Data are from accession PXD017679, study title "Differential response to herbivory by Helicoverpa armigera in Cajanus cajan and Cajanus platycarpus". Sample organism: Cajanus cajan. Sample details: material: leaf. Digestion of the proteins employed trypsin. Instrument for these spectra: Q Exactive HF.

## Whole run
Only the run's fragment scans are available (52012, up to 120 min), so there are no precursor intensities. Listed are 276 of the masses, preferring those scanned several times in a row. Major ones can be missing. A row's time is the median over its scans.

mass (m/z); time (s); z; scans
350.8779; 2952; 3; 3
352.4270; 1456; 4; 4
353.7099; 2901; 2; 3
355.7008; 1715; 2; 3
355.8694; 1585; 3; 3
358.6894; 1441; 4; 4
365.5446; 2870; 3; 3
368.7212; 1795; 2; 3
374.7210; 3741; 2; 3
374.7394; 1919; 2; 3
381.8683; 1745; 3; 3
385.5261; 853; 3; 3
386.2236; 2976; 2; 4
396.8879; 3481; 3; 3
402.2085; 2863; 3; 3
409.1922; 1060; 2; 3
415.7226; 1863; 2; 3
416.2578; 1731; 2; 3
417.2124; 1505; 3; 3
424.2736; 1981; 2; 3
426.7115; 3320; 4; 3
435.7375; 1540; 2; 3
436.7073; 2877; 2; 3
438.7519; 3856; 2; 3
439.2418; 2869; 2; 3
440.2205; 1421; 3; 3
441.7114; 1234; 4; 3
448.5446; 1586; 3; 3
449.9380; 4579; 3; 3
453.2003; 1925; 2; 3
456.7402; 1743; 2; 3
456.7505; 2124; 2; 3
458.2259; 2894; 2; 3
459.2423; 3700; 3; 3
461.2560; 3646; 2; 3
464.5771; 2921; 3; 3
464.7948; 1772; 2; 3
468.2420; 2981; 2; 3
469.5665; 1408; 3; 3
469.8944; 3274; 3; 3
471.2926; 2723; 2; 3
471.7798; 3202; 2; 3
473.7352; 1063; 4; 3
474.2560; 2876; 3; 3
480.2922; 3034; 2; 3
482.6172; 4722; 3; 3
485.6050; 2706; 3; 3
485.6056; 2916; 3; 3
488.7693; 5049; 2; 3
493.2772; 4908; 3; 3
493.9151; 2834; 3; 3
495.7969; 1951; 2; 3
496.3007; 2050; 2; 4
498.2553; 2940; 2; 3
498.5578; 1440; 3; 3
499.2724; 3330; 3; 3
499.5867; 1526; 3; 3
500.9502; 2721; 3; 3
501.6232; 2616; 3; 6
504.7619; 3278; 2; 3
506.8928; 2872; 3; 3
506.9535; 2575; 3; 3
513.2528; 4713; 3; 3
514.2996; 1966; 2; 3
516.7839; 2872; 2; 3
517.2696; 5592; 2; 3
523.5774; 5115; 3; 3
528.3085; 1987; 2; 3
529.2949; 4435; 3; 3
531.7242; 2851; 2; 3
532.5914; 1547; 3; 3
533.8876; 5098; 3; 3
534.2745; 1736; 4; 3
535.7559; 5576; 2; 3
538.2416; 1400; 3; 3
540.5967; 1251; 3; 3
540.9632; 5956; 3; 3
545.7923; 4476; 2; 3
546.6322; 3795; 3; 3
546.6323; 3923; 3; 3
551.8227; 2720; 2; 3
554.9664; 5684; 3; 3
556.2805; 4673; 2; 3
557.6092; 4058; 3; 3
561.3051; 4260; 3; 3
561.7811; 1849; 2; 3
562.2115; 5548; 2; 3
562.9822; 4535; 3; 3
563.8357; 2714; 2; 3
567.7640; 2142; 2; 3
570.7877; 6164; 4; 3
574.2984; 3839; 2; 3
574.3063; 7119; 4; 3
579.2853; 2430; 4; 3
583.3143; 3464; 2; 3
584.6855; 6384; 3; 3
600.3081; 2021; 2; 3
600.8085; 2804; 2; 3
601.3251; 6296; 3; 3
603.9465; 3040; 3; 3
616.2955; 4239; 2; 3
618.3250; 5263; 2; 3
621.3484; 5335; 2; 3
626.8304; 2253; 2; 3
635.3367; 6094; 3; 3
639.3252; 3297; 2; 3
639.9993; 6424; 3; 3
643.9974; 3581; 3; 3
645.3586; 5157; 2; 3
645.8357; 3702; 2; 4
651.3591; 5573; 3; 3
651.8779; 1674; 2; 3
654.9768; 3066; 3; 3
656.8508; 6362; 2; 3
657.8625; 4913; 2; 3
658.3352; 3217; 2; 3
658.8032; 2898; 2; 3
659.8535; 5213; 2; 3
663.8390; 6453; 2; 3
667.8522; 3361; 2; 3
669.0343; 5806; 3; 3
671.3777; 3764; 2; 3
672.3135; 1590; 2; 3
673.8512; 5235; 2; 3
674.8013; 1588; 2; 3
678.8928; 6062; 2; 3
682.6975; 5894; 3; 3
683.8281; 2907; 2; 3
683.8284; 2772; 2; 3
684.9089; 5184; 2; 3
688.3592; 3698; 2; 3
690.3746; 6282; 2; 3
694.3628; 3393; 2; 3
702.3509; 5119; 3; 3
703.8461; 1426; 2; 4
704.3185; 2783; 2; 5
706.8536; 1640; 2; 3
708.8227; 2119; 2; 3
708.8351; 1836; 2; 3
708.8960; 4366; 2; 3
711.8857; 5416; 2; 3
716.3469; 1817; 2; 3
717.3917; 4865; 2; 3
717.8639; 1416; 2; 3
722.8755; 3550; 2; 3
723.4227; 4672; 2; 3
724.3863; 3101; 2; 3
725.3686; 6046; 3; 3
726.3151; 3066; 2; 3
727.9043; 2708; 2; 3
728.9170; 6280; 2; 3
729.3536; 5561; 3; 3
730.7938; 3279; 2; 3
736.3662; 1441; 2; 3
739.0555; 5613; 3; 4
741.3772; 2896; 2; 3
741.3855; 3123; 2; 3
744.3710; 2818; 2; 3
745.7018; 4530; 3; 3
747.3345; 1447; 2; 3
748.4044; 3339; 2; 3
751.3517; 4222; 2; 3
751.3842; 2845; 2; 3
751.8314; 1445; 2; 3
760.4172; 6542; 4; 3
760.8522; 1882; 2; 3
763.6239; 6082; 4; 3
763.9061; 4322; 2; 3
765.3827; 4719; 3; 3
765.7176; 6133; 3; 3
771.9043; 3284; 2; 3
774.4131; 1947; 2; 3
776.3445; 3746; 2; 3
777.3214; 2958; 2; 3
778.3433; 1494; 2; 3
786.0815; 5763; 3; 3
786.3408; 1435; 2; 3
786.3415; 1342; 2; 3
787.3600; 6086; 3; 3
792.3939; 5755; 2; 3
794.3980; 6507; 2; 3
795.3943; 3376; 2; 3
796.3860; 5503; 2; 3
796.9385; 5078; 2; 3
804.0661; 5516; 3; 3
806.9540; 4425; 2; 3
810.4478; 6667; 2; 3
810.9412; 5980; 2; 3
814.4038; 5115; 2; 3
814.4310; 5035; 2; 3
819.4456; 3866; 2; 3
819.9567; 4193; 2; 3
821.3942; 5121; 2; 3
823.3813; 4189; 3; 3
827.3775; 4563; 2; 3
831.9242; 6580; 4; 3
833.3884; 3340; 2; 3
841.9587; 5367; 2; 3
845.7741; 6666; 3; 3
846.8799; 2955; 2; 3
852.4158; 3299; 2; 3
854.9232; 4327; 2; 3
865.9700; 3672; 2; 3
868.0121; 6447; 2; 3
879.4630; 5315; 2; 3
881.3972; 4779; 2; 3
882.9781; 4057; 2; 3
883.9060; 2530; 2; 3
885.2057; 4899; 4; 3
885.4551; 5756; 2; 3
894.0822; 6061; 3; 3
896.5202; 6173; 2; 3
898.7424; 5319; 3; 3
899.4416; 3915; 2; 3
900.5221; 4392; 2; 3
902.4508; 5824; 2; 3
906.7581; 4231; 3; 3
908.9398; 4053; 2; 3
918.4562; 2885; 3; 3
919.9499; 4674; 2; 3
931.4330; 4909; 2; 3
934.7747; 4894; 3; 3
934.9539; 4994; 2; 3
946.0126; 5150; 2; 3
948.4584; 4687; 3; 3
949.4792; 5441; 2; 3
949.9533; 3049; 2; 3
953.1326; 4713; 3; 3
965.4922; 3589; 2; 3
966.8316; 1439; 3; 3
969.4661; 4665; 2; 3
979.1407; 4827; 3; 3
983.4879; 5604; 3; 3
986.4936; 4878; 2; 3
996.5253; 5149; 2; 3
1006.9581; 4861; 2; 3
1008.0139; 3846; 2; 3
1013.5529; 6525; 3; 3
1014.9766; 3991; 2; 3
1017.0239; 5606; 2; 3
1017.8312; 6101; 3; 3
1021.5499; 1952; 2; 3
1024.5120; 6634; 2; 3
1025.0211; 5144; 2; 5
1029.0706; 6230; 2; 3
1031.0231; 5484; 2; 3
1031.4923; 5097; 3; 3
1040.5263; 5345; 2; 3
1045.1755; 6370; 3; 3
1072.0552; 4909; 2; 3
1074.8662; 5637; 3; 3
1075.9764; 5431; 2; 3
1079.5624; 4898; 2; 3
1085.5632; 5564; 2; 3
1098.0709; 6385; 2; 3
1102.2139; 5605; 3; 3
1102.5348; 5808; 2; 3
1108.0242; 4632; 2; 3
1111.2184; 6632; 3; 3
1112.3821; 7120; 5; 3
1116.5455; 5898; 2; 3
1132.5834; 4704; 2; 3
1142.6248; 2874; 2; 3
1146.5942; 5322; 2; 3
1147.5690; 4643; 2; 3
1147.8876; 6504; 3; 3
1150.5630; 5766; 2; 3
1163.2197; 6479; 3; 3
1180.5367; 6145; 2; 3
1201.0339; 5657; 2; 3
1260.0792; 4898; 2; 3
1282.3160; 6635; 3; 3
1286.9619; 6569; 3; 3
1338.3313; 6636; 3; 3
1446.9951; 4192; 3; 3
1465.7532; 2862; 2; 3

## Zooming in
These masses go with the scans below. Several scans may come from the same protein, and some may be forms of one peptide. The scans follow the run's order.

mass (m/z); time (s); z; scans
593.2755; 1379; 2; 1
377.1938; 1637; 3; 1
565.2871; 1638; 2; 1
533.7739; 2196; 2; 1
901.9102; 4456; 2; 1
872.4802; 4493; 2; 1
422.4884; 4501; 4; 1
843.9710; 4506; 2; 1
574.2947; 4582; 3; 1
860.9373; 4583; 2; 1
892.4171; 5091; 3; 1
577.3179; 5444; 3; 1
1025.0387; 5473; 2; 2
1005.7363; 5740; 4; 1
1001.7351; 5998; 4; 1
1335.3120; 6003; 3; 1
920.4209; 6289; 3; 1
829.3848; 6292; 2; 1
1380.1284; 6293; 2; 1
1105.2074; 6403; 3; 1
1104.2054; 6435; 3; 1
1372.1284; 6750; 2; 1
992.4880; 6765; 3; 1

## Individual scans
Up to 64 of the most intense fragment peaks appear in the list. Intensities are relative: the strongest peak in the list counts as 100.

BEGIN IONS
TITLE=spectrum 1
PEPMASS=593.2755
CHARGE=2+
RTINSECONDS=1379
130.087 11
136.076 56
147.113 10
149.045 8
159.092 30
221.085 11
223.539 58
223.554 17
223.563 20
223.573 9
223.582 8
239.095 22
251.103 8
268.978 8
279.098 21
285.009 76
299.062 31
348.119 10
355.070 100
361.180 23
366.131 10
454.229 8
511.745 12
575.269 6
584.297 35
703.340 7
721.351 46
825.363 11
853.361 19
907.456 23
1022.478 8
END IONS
What it could be:
1) YDSVHGH(cam)WK - leaning
Protein: Glyceraldehyde-3-phosphate dehydrogenase (KK1_008727, A0A151TR34), if the peptide is right
Fragment matches:
  130.087 y1-NH3
  136.076 imm Y
  147.113 y1
  159.092 imm W
  251.103 a2
  279.098 b2
  348.119 b3-H2O
  361.180 y5(2+)
  366.131 b3
  454.229 y7(2+)
  511.745 y8(2+)
  584.297 y4
  721.351 y5
  825.363 a7
  853.361 b7
  907.456 y7
  1022.478 y8

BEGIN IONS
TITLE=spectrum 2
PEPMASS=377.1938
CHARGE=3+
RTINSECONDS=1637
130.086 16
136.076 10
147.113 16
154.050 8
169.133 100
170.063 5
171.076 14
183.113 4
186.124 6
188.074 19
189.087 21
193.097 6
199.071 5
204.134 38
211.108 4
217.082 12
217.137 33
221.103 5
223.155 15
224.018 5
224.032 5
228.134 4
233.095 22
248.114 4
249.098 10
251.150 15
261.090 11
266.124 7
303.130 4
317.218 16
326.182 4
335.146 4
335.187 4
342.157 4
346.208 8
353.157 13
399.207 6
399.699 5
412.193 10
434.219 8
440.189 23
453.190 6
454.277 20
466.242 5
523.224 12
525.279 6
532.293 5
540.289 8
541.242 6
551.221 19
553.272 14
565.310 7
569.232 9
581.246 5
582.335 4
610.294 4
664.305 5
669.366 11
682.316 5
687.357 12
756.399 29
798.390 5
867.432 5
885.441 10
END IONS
What it could be:
1) LMESSQHIGK - confident
Protein: Quinone oxidoreductase PIG3 (KK1_017572, A0A151T7K9)
Fragment matches:
  130.086 y1-NH3
  147.113 y1
  186.124 y2-H2O
  204.134 y2
  217.137 a2
  303.130 internal-SSQ
  317.218 y3
  326.182 y6-H2O(2+)
  335.146 internal-SQH-H2O
  335.187 y6(2+)
  353.157 internal-SQH
  434.219 y8-H2O(2+)
  440.189 internal-SSQH
  454.277 y4
  466.242 internal-SQHI
  565.310 y5-NH3
  582.335 y5
  669.366 y6
  756.399 y7
  867.432 y8-H2O
  885.441 y8

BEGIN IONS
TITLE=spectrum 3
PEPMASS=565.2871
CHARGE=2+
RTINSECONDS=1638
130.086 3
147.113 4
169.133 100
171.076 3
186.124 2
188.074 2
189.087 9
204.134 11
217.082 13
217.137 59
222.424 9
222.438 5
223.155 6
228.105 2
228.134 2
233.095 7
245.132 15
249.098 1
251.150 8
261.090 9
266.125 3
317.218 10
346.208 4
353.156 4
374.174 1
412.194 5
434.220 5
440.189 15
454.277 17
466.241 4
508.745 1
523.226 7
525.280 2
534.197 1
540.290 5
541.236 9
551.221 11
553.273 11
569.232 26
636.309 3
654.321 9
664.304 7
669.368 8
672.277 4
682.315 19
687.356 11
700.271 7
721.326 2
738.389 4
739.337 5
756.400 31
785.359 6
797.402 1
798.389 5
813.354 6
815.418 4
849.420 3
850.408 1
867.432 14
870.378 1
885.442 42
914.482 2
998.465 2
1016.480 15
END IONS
Same neutral mass as scan 2, at another charge and at about the same time. Shared peaks include scan 2's y1, y2, y3, y4, y6, y7 and y8.
What it could be:
1) LMESSQHIGK - confident
Protein: Quinone oxidoreductase PIG3 (KK1_017572, A0A151T7K9)
Fragment matches:
  130.086 y1-NH3
  147.113 y1
  186.124 y2-H2O
  204.134 y2
  217.137 a2
  245.132 b2
  317.218 y3
  353.156 internal-SQH
  374.174 b3
  434.220 y8-H2O(2+)
  440.189 internal-SSQH
  454.277 y4
  466.241 internal-SQHI
  508.745 y9(2+)
  669.368 y6
  738.389 y7-H2O
  756.400 y7
  813.354 b7
  867.432 y8-H2O
  885.442 y8
  998.465 y9-H2O
  1016.480 y9
Probably mixed in: SEVQFGHAGAK [z=2] - b2 217.082, y4 346.208, y6 540.290, y7 687.356, b7 785.359, y8 815.418, y9 914.482

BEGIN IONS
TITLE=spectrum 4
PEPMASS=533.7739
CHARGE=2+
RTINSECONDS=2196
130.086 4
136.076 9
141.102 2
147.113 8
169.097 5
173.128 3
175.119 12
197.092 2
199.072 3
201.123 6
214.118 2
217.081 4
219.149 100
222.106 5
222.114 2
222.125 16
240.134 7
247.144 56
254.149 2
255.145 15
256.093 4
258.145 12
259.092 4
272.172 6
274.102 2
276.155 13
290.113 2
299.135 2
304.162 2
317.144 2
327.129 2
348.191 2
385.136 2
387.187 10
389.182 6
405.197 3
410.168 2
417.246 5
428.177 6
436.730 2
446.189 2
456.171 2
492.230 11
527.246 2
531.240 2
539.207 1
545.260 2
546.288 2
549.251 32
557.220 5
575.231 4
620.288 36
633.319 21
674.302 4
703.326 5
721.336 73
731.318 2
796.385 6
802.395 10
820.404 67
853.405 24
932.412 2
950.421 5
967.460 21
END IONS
What it could be:
1) VFVTAGSEEK - confident
Protein: Quinone oxidoreductase PIG3 (KK1_017572, A0A151T7K9)
Fragment matches:
  130.086 y1-NH3
  147.113 y1
  173.128 internal-VT-CO
  199.072 internal-SE-H2O
  201.123 internal-VT
  217.081 internal-SE
  219.149 a2
  247.144 b2
  256.093 internal-GSE-H2O
  258.145 y2-H2O
  259.092 internal-EE
  274.102 internal-GSE
  276.155 y2
  317.144 internal-TAGS
  348.191 internal-FVT
  387.187 y3-H2O
  405.197 y3
  492.230 y4
  531.240 y5-H2O
  549.251 y5
  620.288 y6
  703.326 y7-H2O
  721.336 y7
  802.395 y8-H2O
  820.404 y8
Probably mixed in: VNGYSEIER [z=2] - y1 175.119, b2 214.118, y2 304.162, y3 417.246, y4 546.288, y5 633.319, y6 796.385, y7 853.405

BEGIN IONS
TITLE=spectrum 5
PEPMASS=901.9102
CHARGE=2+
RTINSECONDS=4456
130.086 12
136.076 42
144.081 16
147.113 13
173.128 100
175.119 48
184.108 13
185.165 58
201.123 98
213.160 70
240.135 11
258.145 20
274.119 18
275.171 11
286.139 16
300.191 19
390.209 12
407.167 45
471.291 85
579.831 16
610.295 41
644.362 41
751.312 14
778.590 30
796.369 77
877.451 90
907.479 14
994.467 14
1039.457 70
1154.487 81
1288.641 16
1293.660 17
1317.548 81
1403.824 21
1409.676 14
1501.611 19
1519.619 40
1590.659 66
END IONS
What it could be:
1) LVSWYDNEWGYSNR(me) - tentative
Protein: a variant or close relative of Glyceraldehyde-3-phosphate dehydrogenase (KK1_008727, A0A151TR34), if the peptide is right
Fragment matches:
  136.076 imm Y
  185.165 a2
  213.160 b2
  274.119 internal-SW
  300.191 b3
  390.209 y3
  610.295 y5
  796.369 y6
  1039.457 y8
  1154.487 y9
  1317.548 y10
  1590.659 y12

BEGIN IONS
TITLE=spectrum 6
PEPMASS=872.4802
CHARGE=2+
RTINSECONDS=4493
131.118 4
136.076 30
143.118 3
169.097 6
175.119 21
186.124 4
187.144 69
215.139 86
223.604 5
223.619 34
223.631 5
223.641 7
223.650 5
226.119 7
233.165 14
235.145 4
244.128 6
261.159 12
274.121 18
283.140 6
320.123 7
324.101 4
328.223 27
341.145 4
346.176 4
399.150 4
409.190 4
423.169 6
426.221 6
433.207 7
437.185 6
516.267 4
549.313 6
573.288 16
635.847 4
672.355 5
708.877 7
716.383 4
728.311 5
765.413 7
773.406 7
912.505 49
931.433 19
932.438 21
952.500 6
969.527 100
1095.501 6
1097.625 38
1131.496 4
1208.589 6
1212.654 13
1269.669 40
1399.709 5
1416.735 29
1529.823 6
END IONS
What it could be:
1) TLLFGDKPVTVFGH(cam)R - leaning
Protein: Glyceraldehyde-3-phosphate dehydrogenase (KK1_008727, A0A151TR34), if the peptide is right
Fragment matches:
  175.119 y1
  187.144 a2
  215.139 b2
  233.165 internal-LF-CO
  244.128 internal-DK
  261.159 internal-LF
  320.123 internal-FGD
  328.223 b3
  409.190 y3-NH3
  426.221 y3
  433.207 internal-LFGD
  549.313 y9(2+)
  573.288 y4
  672.355 y5
  708.877 y12(2+)
  765.413 y13(2+)
  773.406 y6
  952.500 y8-NH3
  969.527 y8
  1097.625 y9
  1212.654 y10
  1269.669 y11
  1399.709 y12-NH3
  1416.735 y12
  1529.823 y13

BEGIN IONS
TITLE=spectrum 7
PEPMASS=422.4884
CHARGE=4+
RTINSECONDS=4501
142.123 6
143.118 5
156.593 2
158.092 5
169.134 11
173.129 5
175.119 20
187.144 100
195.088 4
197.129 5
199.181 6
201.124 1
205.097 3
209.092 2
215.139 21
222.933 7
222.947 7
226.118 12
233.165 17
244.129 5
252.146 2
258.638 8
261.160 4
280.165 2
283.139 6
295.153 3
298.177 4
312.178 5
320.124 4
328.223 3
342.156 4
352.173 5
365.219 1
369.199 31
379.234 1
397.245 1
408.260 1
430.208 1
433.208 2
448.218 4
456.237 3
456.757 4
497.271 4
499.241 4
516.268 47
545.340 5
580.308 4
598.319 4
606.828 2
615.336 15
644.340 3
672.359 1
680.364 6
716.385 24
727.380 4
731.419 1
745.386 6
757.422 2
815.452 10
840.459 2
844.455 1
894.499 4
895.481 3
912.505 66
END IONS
What it could be:
1) TLLFGDKPVTVFGHR - confident
Protein: Glyceraldehyde-3-phosphate dehydrogenase (KK1_008727, A0A151TR34)
Fragment matches:
  156.593 y2(2+)
  158.092 y1-NH3
  173.129 internal-VT-CO
  175.119 y1
  187.144 a2
  195.088 internal-GH
  197.129 b2-H2O
  201.124 internal-VT
  205.097 internal-FG
  215.139 b2
  233.165 internal-LF-CO
  244.129 internal-DK
  258.638 y4(2+)
  261.160 internal-LF
  280.165 internal-PVT-H2O
  295.153 y2-NH3
  298.177 internal-PVT
  312.178 y2
  320.124 internal-FGD
  328.223 b3
  342.156 internal-FGH
  352.173 y3-NH3
  369.199 y3
  397.245 internal-PVTV
  433.208 internal-LFGD
  448.218 internal-FGDK
  456.757 y8(2+)
  499.241 y4-NH3
  516.268 y4
  606.828 y11(2+)
  615.336 y5
  680.364 y12(2+)
  716.385 y6
  757.422 b7-H2O
  815.452 y7
  894.499 y8-H2O
  895.481 y8-NH3
  912.505 y8

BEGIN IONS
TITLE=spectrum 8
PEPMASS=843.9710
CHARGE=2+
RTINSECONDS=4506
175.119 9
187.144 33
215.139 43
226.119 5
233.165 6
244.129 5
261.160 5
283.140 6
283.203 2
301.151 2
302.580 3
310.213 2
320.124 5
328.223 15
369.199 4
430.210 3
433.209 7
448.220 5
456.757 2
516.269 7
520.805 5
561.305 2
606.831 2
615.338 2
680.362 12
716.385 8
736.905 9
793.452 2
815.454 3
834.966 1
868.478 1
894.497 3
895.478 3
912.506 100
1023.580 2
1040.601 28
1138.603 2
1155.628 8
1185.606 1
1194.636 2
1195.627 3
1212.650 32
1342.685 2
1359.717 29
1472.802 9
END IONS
The same neutral mass as scan 7, at another charge and at about the same time. The peaks in common include that scan's y4, y5, y6, y7, y8, y8(2+), y11(2+) and y12(2+).
What it could be:
1) TLLFGDKPVTVFGHR - confident
Protein: Glyceraldehyde-3-phosphate dehydrogenase (KK1_008727, A0A151TR34)
Fragment matches:
  175.119 y1
  187.144 a2
  215.139 b2
  233.165 internal-LF-CO
  244.129 internal-DK
  261.160 internal-LF
  301.151 internal-GDK
  310.213 b3-H2O
  320.124 internal-FGD
  328.223 b3
  369.199 y3
  433.209 internal-LFGD
  448.220 internal-FGDK
  456.757 y8(2+)
  516.269 y4
  520.805 y9(2+)
  606.831 y11(2+)
  615.338 y5
  680.362 y12(2+)
  716.385 y6
  736.905 y13(2+)
  793.452 y14(2+)
  815.454 y7
  834.966 precursor-H2O(2+)
  894.497 y8-H2O
  895.478 y8-NH3
  912.506 y8
  1023.580 y9-NH3
  1040.601 y9
  1138.603 y10-NH3
  1155.628 y10
  1194.636 y11-H2O
  1195.627 y11-NH3
  1212.650 y11
  1342.685 y12-NH3
  1359.717 y12
  1472.802 y13

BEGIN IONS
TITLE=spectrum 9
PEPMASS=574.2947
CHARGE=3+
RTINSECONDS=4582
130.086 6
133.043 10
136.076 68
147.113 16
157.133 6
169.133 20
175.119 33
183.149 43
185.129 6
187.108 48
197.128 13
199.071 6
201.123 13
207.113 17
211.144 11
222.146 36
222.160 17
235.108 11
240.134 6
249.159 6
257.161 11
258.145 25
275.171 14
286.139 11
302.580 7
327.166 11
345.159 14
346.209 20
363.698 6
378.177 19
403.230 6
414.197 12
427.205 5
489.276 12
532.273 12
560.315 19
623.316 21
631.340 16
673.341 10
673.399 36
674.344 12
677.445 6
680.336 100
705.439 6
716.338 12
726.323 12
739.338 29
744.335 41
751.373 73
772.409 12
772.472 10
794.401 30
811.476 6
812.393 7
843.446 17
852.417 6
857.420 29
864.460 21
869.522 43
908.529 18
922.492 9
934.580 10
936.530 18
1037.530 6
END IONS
What it could be:
1) IGDQVC(cam)ALLAGGGYAQK - confident
Protein: Quinone oxidoreductase PIG3 (KK1_017572, A0A151T7K9)
Fragment matches:
  130.086 y1-NH3
  133.043 imm C(cam)
  136.076 imm Y
  147.113 y1
  257.161 y2-H2O
  258.145 a3
  275.171 y2
  286.139 b3
  345.159 internal-C(cam)AL
  346.209 y3
  414.197 b4
  489.276 y10(2+)
  623.316 y6
  680.336 y7
  716.338 a7
  726.323 b7-H2O
  744.335 b7
  751.373 y8
  857.420 b8
  864.460 y9
Probably mixed in: ESLASC(cam)DIAVFVHDR [z=3] - y1 175.119, y3 427.205, y5 673.341, y6 772.409, y7 843.446

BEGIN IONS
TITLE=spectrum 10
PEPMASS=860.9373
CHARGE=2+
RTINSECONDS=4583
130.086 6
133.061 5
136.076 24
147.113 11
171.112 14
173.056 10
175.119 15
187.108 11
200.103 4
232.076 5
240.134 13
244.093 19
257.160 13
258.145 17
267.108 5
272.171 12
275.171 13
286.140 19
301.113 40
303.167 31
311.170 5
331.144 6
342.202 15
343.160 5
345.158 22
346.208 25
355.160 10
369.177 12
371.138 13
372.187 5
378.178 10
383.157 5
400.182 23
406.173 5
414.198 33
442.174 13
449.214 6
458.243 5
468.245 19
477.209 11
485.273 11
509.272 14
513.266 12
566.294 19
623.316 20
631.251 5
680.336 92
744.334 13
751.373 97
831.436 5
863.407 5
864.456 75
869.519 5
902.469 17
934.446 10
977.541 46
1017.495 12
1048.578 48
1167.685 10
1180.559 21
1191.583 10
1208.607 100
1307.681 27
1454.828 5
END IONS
Same neutral mass as scan 9, in a different charge state and at about the same time. Recurring here: that scan's b7, y1, y2, y3, y6, y7, y8 and y9.
What it could be:
1) IGDQVC(cam)ALLAGGGYAQK - confident
Protein: Quinone oxidoreductase PIG3 (KK1_017572, A0A151T7K9)
Fragment matches:
  130.086 y1-NH3
  136.076 imm Y
  147.113 y1
  171.112 b2
  173.056 internal-GD
  200.103 internal-AQ
  232.076 internal-C(cam)A
  244.093 internal-DQ
  257.160 y2-H2O
  258.145 a3
  275.171 y2
  286.140 b3
  301.113 internal-GDQ
  331.144 internal-VC(cam)A
  343.160 internal-DQV
  345.158 internal-C(cam)AL
  346.208 y3
  400.182 internal-GDQV
  414.198 b4
  458.243 internal-C(cam)ALL
  485.273 a5
  509.272 y4
  513.266 b5
  566.294 y5
  623.316 y6
  680.336 y7
  744.334 b7
  751.373 y8
  864.456 y9
  977.541 y10
  1048.578 y11
  1191.583 y12-NH3
  1208.607 y12
  1307.681 y13

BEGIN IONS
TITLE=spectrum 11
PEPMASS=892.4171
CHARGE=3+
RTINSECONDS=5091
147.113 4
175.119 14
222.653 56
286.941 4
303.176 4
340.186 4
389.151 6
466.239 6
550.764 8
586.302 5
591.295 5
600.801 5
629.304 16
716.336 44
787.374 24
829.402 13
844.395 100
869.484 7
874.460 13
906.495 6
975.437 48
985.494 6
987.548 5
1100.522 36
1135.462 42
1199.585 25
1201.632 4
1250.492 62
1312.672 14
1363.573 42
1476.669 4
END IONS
What it could be:
1) VKEETGGQGVDVILDC(cam)MGASYYQR - confident
Protein: Quinone oxidoreductase PIG3 (KK1_017572, A0A151T7K9)
Fragment matches:
  175.119 y1
  303.176 y2
  340.186 b3-NH3
  389.151 internal-LDC(cam)
  466.239 y3
  550.764 b11(2+)
  591.295 b12-H2O(2+)
  629.304 y4
  716.336 y5
  787.374 y6
  829.402 b8
  844.395 y7
  975.437 y8
  985.494 b10
  1100.522 b11
  1135.462 y9
  1199.585 b12
  1250.492 y10
  1312.672 b13
  1363.573 y11
  1476.669 y12

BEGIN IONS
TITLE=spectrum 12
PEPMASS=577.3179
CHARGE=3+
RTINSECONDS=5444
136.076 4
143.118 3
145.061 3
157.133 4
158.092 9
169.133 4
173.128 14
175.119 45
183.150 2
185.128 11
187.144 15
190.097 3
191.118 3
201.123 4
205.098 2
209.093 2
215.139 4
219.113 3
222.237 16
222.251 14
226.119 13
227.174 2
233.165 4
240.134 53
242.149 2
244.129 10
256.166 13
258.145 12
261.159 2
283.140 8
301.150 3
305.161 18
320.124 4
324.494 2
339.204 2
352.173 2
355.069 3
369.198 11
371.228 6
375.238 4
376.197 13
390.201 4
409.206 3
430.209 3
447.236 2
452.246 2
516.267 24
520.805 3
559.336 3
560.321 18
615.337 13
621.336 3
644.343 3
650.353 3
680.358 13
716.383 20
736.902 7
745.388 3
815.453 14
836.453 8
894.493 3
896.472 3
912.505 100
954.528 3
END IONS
Against scan 8, the neutral mass is about 43.00 Da heavier. The peaks in common include scan 8's y4, y5, y6, y7, y8, y9(2+), y12(2+) and y13(2+). Moved by the same mass: that scan's b2 to 258.145, b3 to 371.228.
What it could be:
1) (carb)-TLLFGDKPVTVFGHR - fairly confident
Protein: Glyceraldehyde-3-phosphate dehydrogenase (KK1_008727, A0A151TR34)
Fragment matches:
  145.061 b1
  158.092 y1-NH3
  173.128 internal-VT-CO
  175.119 y1
  201.123 internal-VT
  205.098 internal-FG
  227.174 internal-LL
  233.165 internal-LF-CO
  240.134 b2-H2O
  244.129 internal-DK
  258.145 b2
  261.159 internal-LF
  301.150 internal-GDK
  320.124 internal-FGD
  352.173 y3-NH3
  369.198 y3
  371.228 b3
  516.267 y4
  520.805 y9(2+)
  615.337 y5
  680.358 y12(2+)
  716.383 y6
  736.902 y13(2+)
  815.453 y7
  894.493 y8-H2O
  912.505 y8

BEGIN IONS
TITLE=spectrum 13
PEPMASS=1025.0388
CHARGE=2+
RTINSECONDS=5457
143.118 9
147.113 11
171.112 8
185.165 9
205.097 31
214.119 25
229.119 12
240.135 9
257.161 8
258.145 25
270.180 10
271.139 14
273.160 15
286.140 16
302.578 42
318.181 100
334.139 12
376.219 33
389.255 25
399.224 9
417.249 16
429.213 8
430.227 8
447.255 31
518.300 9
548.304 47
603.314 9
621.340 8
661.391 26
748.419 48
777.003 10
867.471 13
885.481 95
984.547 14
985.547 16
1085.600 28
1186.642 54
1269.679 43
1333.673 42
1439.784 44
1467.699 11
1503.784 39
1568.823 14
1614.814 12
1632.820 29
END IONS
What it could be:
1) FGIVEGLM(ox)TTVHSITATQK - confident
Protein: Glyceraldehyde-3-phosphate dehydrogenase (KK1_008727, A0A151TR34)
Fragment matches:
  143.118 internal-GI-CO
  147.113 y1
  171.112 internal-GI
  205.097 b2
  229.119 internal-VE
  257.161 y2-H2O
  258.145 y2-NH3
  270.180 internal-GIV
  286.140 internal-VEG
  318.181 b3
  376.219 y3
  389.255 a4
  399.224 internal-GIVE
  417.249 b4
  430.227 y4-NH3
  447.255 y4
  548.304 y5
  603.314 b6
  661.391 y6
  748.419 y7
  867.471 y8-H2O
  885.481 y8
  984.547 y9
  985.547 y9 isotope
  1085.600 y10
  1186.642 y11
  1269.679 y12-CH4SO
  1333.673 y12
  1439.784 y14-CH4SO
  1503.784 y14
  1568.823 y15-CH4SO
  1614.814 y15-H2O
  1632.820 y15

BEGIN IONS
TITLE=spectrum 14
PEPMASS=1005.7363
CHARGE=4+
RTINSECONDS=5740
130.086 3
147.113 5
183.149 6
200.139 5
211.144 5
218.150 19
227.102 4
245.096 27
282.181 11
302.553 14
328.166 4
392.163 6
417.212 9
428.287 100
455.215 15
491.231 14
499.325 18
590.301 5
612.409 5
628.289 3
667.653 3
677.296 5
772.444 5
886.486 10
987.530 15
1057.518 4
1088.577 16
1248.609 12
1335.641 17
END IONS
What it could be:
1) DAPM(ox)FVVGVNEHEYKPELDIISNASC(cam)TTNC(cam)LAPLAK - fairly confident
Protein: Glyceraldehyde-3-phosphate dehydrogenase (KK1_008727, A0A151TR34)
Fragment matches:
  130.086 y1-NH3
  147.113 y1
  183.149 internal-PL-CO
  200.139 y2-H2O
  211.144 internal-PL
  218.150 y2
  227.102 internal-PE
  245.096 internal-PM(ox)
  282.181 internal-LAP
  392.163 internal-PM(ox)F
  428.287 y4
  455.215 internal-PELD
  491.231 internal-PM(ox)FV
  499.325 y5
  590.301 internal-PM(ox)FVV
  612.409 y6
  677.296 b6
  772.444 y7
  886.486 y8
  987.530 y9
  1088.577 y10
  1248.609 y11
  1335.641 y12

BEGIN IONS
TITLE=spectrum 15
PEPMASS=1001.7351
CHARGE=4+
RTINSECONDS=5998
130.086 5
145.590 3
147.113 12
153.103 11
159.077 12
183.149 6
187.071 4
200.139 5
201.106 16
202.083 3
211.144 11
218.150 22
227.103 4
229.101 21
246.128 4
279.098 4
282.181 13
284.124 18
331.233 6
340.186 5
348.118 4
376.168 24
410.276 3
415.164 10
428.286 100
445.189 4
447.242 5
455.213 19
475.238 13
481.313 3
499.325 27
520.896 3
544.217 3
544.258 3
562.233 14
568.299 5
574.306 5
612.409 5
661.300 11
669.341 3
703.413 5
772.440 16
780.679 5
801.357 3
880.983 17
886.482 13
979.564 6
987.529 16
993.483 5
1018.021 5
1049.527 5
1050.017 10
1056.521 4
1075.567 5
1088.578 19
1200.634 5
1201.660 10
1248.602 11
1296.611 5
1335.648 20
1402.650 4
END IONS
Compared with scan 14, this peptide measures about 16.00 Da lighter. The peaks in common include that scan's y5, y6, y7, y8, y9, y10, y11 and y12. Moved by the same mass: scan 14's b6 to 661.300.
What it could be:
1) DAPMFVVGVNEHEYKPELDIISNASC(cam)TTNC(cam)LAPLAK - confident
Protein: Glyceraldehyde-3-phosphate dehydrogenase (KK1_008727, A0A151TR34)
Fragment matches:
  130.086 y1-NH3
  147.113 y1
  159.077 a2
  183.149 internal-PL-CO
  187.071 b2
  200.139 y2-H2O
  201.106 internal-PM-CO
  202.083 internal-SN
  211.144 internal-PL
  218.150 y2
  227.103 internal-PE
  229.101 internal-PM
  282.181 internal-LAP
  284.124 b3
  331.233 y3
  340.186 internal-PEL
  376.168 internal-PMF
  410.276 y4-H2O
  415.164 b4
  428.286 y4
  455.213 internal-PELD
  475.238 internal-PMFV
  499.325 y5
  544.217 b5-H2O
  562.233 b5
  568.299 internal-PELDI
  574.306 internal-PMFVV
  612.409 y6
  661.300 b6
  772.440 y7
  886.482 y8
  987.529 y9
  1088.578 y10
  1248.602 y11
  1296.611 b12
  1335.648 y12

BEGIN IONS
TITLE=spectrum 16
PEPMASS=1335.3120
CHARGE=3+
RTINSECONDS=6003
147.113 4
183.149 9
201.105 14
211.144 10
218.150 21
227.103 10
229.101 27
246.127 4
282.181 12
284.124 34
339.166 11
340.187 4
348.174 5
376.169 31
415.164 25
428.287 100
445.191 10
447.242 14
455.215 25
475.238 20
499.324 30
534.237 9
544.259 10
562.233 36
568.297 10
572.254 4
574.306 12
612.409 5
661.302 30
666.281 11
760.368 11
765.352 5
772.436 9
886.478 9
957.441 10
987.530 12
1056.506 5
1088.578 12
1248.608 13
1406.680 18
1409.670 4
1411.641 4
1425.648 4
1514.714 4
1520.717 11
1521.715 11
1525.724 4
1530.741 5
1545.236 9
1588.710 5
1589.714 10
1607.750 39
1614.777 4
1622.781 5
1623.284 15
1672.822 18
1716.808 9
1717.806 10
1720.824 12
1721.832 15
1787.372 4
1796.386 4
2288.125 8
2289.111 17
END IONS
Same neutral mass as scan 15, in a different charge state and at about the same time. The peaks in common include scan 15's y4, y5, y6, y7, y8, y9, y10 and y11.
What it could be:
1) DAPMFVVGVNEHEYKPELDIISNASC(cam)TTNC(cam)LAPLAK - confident
Protein: Glyceraldehyde-3-phosphate dehydrogenase (KK1_008727, A0A151TR34)
Fragment matches:
  147.113 y1
  183.149 internal-PL-CO
  201.105 internal-PM-CO
  211.144 internal-PL
  218.150 y2
  227.103 internal-PE
  229.101 internal-PM
  282.181 internal-LAP
  284.124 b3
  340.187 internal-PEL
  376.169 internal-PMF
  415.164 b4
  428.287 y4
  455.215 internal-PELD
  475.238 internal-PMFV
  499.324 y5
  534.237 a5
  562.233 b5
  568.297 internal-PELDI
  574.306 internal-PMFVV
  612.409 y6
  661.302 b6
  760.368 b7
  772.436 y7
  886.478 y8
  987.530 y9
  1088.578 y10
  1248.608 y11
  1406.680 y13
  1425.648 b13
  1520.717 y14
  1521.715 y14 isotope
  1588.710 b14
  1607.750 y15
  1622.781 y29(2+)
  1623.284 y29(2+) isotope
  1716.808 b15
  1717.806 b15 isotope
  1720.824 y16
  1721.832 y16 isotope
  2288.125 y21
  2289.111 y21 isotope

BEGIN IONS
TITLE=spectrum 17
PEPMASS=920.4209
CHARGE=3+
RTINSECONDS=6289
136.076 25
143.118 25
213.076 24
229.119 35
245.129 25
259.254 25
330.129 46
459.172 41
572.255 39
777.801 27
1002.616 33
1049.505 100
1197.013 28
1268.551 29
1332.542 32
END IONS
What it could be:
1) DDVELVAVNDPFITTDYM(ox)TYM(ox)FK - tentative
Protein: Glyceraldehyde-3-phosphate dehydrogenase (KK1_008727, A0A151TR34), if the peptide is right
Fragment matches:
  136.076 imm Y
  330.129 b3
  459.172 b4
  572.255 b5
  1268.551 y10-CH4SO
  1332.542 y10

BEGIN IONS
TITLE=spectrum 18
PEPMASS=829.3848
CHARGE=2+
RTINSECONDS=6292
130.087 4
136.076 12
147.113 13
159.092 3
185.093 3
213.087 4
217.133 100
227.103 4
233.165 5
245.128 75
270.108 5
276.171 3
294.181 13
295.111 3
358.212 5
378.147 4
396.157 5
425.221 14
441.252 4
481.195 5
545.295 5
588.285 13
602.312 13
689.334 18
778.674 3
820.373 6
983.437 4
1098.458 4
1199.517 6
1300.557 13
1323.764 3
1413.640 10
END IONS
What it could be:
1) PFITTDYMTYMFK - confident
Protein: Glyceraldehyde-3-phosphate dehydrogenase (KK1_008727, A0A151TR34)
Fragment matches:
  130.087 y1-NH3
  136.076 imm Y
  147.113 y1
  217.133 a2
  245.128 b2
  276.171 y2-H2O
  294.181 y2
  295.111 internal-YM
  358.212 b3
  378.147 internal-YMT-H2O
  396.157 internal-YMT
  425.221 y3
  441.252 b4-H2O
  481.195 internal-TTDY
  588.285 y4
  689.334 y5
  820.373 y6
  983.437 y7
  1098.458 y8
  1199.517 y9
  1300.557 y10
  1413.640 y11

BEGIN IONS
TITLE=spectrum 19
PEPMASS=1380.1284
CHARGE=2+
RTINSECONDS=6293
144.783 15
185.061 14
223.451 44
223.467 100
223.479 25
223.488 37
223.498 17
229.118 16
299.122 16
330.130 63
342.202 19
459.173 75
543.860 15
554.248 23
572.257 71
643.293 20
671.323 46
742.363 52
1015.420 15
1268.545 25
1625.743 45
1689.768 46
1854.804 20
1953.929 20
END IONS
What it could be:
1) DDVELVAVNDPFITTDYM(ox)TYM(ox)FK - fairly confident
Protein: Glyceraldehyde-3-phosphate dehydrogenase (KK1_008727, A0A151TR34)
Fragment matches:
  229.118 internal-VE
  330.130 b3
  342.202 internal-VEL
  459.173 b4
  554.248 b5-H2O
  572.257 b5
  671.323 b6
  742.363 b7
  1015.420 y7
  1268.545 y10-CH4SO
  1689.768 y13

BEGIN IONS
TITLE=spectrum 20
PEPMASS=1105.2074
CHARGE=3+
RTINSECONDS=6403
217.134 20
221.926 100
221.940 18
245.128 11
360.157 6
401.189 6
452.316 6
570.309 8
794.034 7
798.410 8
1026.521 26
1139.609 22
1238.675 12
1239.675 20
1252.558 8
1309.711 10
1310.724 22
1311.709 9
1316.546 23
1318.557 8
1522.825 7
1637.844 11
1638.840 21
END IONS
What it could be:
1) VALQRDDVELVAVNDPFITTDYMTYM(ox)FK via the M+3 peak - tentative
2) VALQRDDVELVAVNDPFITTDYM(ox)TYMFK via the M+3 peak - tentative
Protein: Glyceraldehyde-3-phosphate dehydrogenase (KK1_008727, A0A151TR34)
Fragment matches (first sequence):
  360.157 internal-DPF
  570.309 b10(2+)
  798.410 b7
  1026.521 b9
  1139.609 b10
  1238.675 b11
  1239.675 b11 isotope
  1252.558 y10-CH4SO
  1309.711 b12
  1310.724 b12 isotope
  1316.546 y10
  1522.825 b14
  1637.844 b15
  1638.840 b15 isotope

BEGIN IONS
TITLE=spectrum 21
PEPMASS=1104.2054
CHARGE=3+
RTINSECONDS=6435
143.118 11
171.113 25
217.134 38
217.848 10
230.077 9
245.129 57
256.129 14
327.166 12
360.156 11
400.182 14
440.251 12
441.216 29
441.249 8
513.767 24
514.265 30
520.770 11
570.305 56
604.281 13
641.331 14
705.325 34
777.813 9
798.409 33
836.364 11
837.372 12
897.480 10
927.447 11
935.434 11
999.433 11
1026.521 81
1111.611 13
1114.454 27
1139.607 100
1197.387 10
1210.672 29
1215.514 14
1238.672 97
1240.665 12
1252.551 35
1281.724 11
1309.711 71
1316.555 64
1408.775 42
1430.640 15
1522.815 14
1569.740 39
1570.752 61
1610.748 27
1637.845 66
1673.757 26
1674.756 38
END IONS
What it could be:
1) VALQRDDVELVAVNDPFITTDYMTYM(ox)FK - confident
Protein: Glyceraldehyde-3-phosphate dehydrogenase (KK1_008727, A0A151TR34)
Fragment matches:
  143.118 a2
  171.113 b2
  217.134 internal-PF-CO
  230.077 internal-ND
  245.129 internal-PF
  360.156 internal-DPF
  400.182 internal-AVND
  441.216 y3
  513.767 b9(2+)
  514.265 b9(2+) isotope
  570.305 b10(2+)
  604.281 y4
  641.331 y5-CH4SO
  705.325 y5
  798.409 b7
  836.364 y6
  837.372 y13(2+)
  897.480 b8
  935.434 y7-CH4SO
  999.433 y7
  1026.521 b9
  1111.611 a10
  1114.454 y8
  1139.607 b10
  1210.672 a11
  1215.514 y9
  1238.672 b11
  1252.551 y10-CH4SO
  1281.724 a12
  1309.711 b12
  1316.555 y10
  1408.775 b13
  1522.815 b14
  1570.752 y26(2+)
  1637.845 b15
  1673.757 y13
  1674.756 y13 isotope

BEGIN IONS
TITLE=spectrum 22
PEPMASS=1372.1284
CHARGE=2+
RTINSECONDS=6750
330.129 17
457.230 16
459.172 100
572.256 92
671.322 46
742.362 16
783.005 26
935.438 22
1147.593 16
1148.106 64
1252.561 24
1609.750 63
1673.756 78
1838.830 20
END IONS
Compared with scan 19, the neutral mass is about 16.00 Da lighter. Recurring here: that scan's b3, b4, b5, b6 and b7. Moved by the same mass: that scan's y13 to 1673.756.
What it could be:
1) DDVELVAVNDPFITTDYM(ox)TYMFK - tentative
2) DDVELVAVNDPFITTDYMTYM(ox)FK - tentative
Protein: Glyceraldehyde-3-phosphate dehydrogenase (KK1_008727, A0A151TR34)
Fragment matches (first sequence):
  330.129 b3
  457.230 internal-DVEL
  459.172 b4
  572.256 b5
  671.322 b6
  742.362 b7
  935.438 y7-CH4SO
  1252.561 y10-CH4SO
  1609.750 y13-CH4SO
  1673.756 y13
  1838.830 y15-CH4SO

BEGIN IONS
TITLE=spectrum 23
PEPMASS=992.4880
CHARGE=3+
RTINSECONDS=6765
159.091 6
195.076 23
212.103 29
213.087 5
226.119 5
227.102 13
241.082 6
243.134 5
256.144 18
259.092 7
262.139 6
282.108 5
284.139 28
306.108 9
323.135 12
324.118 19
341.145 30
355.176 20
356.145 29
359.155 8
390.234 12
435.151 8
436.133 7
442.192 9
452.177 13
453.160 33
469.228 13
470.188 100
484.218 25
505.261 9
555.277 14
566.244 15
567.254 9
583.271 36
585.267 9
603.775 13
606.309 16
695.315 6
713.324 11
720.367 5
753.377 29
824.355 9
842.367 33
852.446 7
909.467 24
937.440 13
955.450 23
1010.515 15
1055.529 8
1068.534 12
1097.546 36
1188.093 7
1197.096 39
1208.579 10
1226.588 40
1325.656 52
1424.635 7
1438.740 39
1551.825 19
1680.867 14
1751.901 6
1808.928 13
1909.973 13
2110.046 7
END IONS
What it could be:
1) NPEEIPWAETGAEIIVESTGVFTDKDK - confident
Protein: Glyceraldehyde-3-phosphate dehydrogenase (KK1_008727, A0A151TR34)
Fragment matches:
  159.091 imm W
  195.076 b2-NH3
  212.103 b2
  227.102 internal-PE
  241.082 internal-EE-H2O
  243.134 internal-EI
  256.144 internal-PW-CO
  259.092 internal-EE
  262.139 y2
  284.139 internal-PW
  323.135 b3-H2O
  324.118 b3-NH3
  341.145 b3
  355.176 internal-PWA
  356.145 internal-PEE
  359.155 internal-DKD
  390.234 y3
  442.192 a4
  452.177 b4-H2O
  453.160 b4-NH3
  469.228 internal-PEEI
  470.188 b4
  484.218 internal-PWAE
  505.261 y4
  555.277 a5
  566.244 b5-NH3
  583.271 b5
  585.267 internal-PWAET
  606.309 y5
  753.377 y6
  852.446 y7
  909.467 y8
  937.440 b8
  1010.515 y9
  1055.529 y20(2+)
  1097.546 y10
  1188.093 y22-H2O(2+)
  1197.096 y22(2+)
  1208.579 y11-H2O
  1226.588 y11
  1325.656 y12
  1424.635 b13
  1438.740 y13
  1551.825 y14
  1680.867 y15
  1751.901 y16
  1808.928 y17
  1909.973 y18
  2110.046 y20

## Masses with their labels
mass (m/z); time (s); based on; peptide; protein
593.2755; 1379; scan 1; YDSVHGH(cam)WK (uncertain); Glyceraldehyde-3-phosphate dehydrogenase (A0A151TR34), if the peptide is right
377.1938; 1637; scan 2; LMESSQHIGK; Quinone oxidoreductase PIG3 (A0A151T7K9)
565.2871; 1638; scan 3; LMESSQHIGK; Quinone oxidoreductase PIG3 (A0A151T7K9)
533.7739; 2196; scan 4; VFVTAGSEEK; Quinone oxidoreductase PIG3 (A0A151T7K9)
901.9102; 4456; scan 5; LVSWYDNEWGYSNR(me) (uncertain); a variant or close relative of Glyceraldehyde-3-phosphate dehydrogenase (A0A151TR34), if the peptide is right
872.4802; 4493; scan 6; TLLFGDKPVTVFGH(cam)R (uncertain); Glyceraldehyde-3-phosphate dehydrogenase (A0A151TR34), if the peptide is right
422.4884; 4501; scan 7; TLLFGDKPVTVFGHR; Glyceraldehyde-3-phosphate dehydrogenase (A0A151TR34)
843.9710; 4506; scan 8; TLLFGDKPVTVFGHR; Glyceraldehyde-3-phosphate dehydrogenase (A0A151TR34)
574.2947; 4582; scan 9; IGDQVC(cam)ALLAGGGYAQK; Quinone oxidoreductase PIG3 (A0A151T7K9)
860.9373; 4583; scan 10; IGDQVC(cam)ALLAGGGYAQK; Quinone oxidoreductase PIG3 (A0A151T7K9)
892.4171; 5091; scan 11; VKEETGGQGVDVILDC(cam)MGASYYQR; Quinone oxidoreductase PIG3 (A0A151T7K9)
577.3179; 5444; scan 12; (carb)-TLLFGDKPVTVFGHR; Glyceraldehyde-3-phosphate dehydrogenase (A0A151TR34)
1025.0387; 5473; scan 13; FGIVEGLM(ox)TTVHSITATQK; Glyceraldehyde-3-phosphate dehydrogenase (A0A151TR34)
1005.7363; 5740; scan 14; DAPM(ox)FVVGVNEHEYKPELDIISNASC(cam)TTNC(cam)LAPLAK; Glyceraldehyde-3-phosphate dehydrogenase (A0A151TR34)
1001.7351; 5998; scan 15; DAPMFVVGVNEHEYKPELDIISNASC(cam)TTNC(cam)LAPLAK; Glyceraldehyde-3-phosphate dehydrogenase (A0A151TR34)
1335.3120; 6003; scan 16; DAPMFVVGVNEHEYKPELDIISNASC(cam)TTNC(cam)LAPLAK; Glyceraldehyde-3-phosphate dehydrogenase (A0A151TR34)
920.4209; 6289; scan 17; DDVELVAVNDPFITTDYM(ox)TYM(ox)FK (uncertain); Glyceraldehyde-3-phosphate dehydrogenase (A0A151TR34), if the peptide is right
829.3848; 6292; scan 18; PFITTDYMTYMFK; Glyceraldehyde-3-phosphate dehydrogenase (A0A151TR34)
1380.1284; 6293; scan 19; DDVELVAVNDPFITTDYM(ox)TYM(ox)FK; Glyceraldehyde-3-phosphate dehydrogenase (A0A151TR34)
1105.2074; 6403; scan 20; VALQRDDVELVAVNDPFITTDYMTYM(ox)FK via the M+3 peak (site uncertain); Glyceraldehyde-3-phosphate dehydrogenase (A0A151TR34)
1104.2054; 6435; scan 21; VALQRDDVELVAVNDPFITTDYMTYM(ox)FK; Glyceraldehyde-3-phosphate dehydrogenase (A0A151TR34)
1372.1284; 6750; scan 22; DDVELVAVNDPFITTDYM(ox)TYMFK (site uncertain); Glyceraldehyde-3-phosphate dehydrogenase (A0A151TR34)
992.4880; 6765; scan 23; NPEEIPWAETGAEIIVESTGVFTDKDK; Glyceraldehyde-3-phosphate dehydrogenase (A0A151TR34)

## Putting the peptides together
- Scans 2, 3, 4, 9, 10 and 11: 4 peptides of Quinone oxidoreductase PIG3 (KK1_017572, A0A151T7K9). These scans cover residues 81-97, 167-176, 200-223 and 311-320 of its 325 residues.
- Scans 7, 8, 12, 13, 14, 15, 16, 18, 19, 20, 21, 22 and 23: 7 peptides of Glyceraldehyde-3-phosphate dehydrogenase (KK1_008727, A0A151TR34). These scans cover residues 21-48, 68-109, 129-164 and 170-188 of its 338 residues. Scans 1, 5, 6 and 17 may belong here too.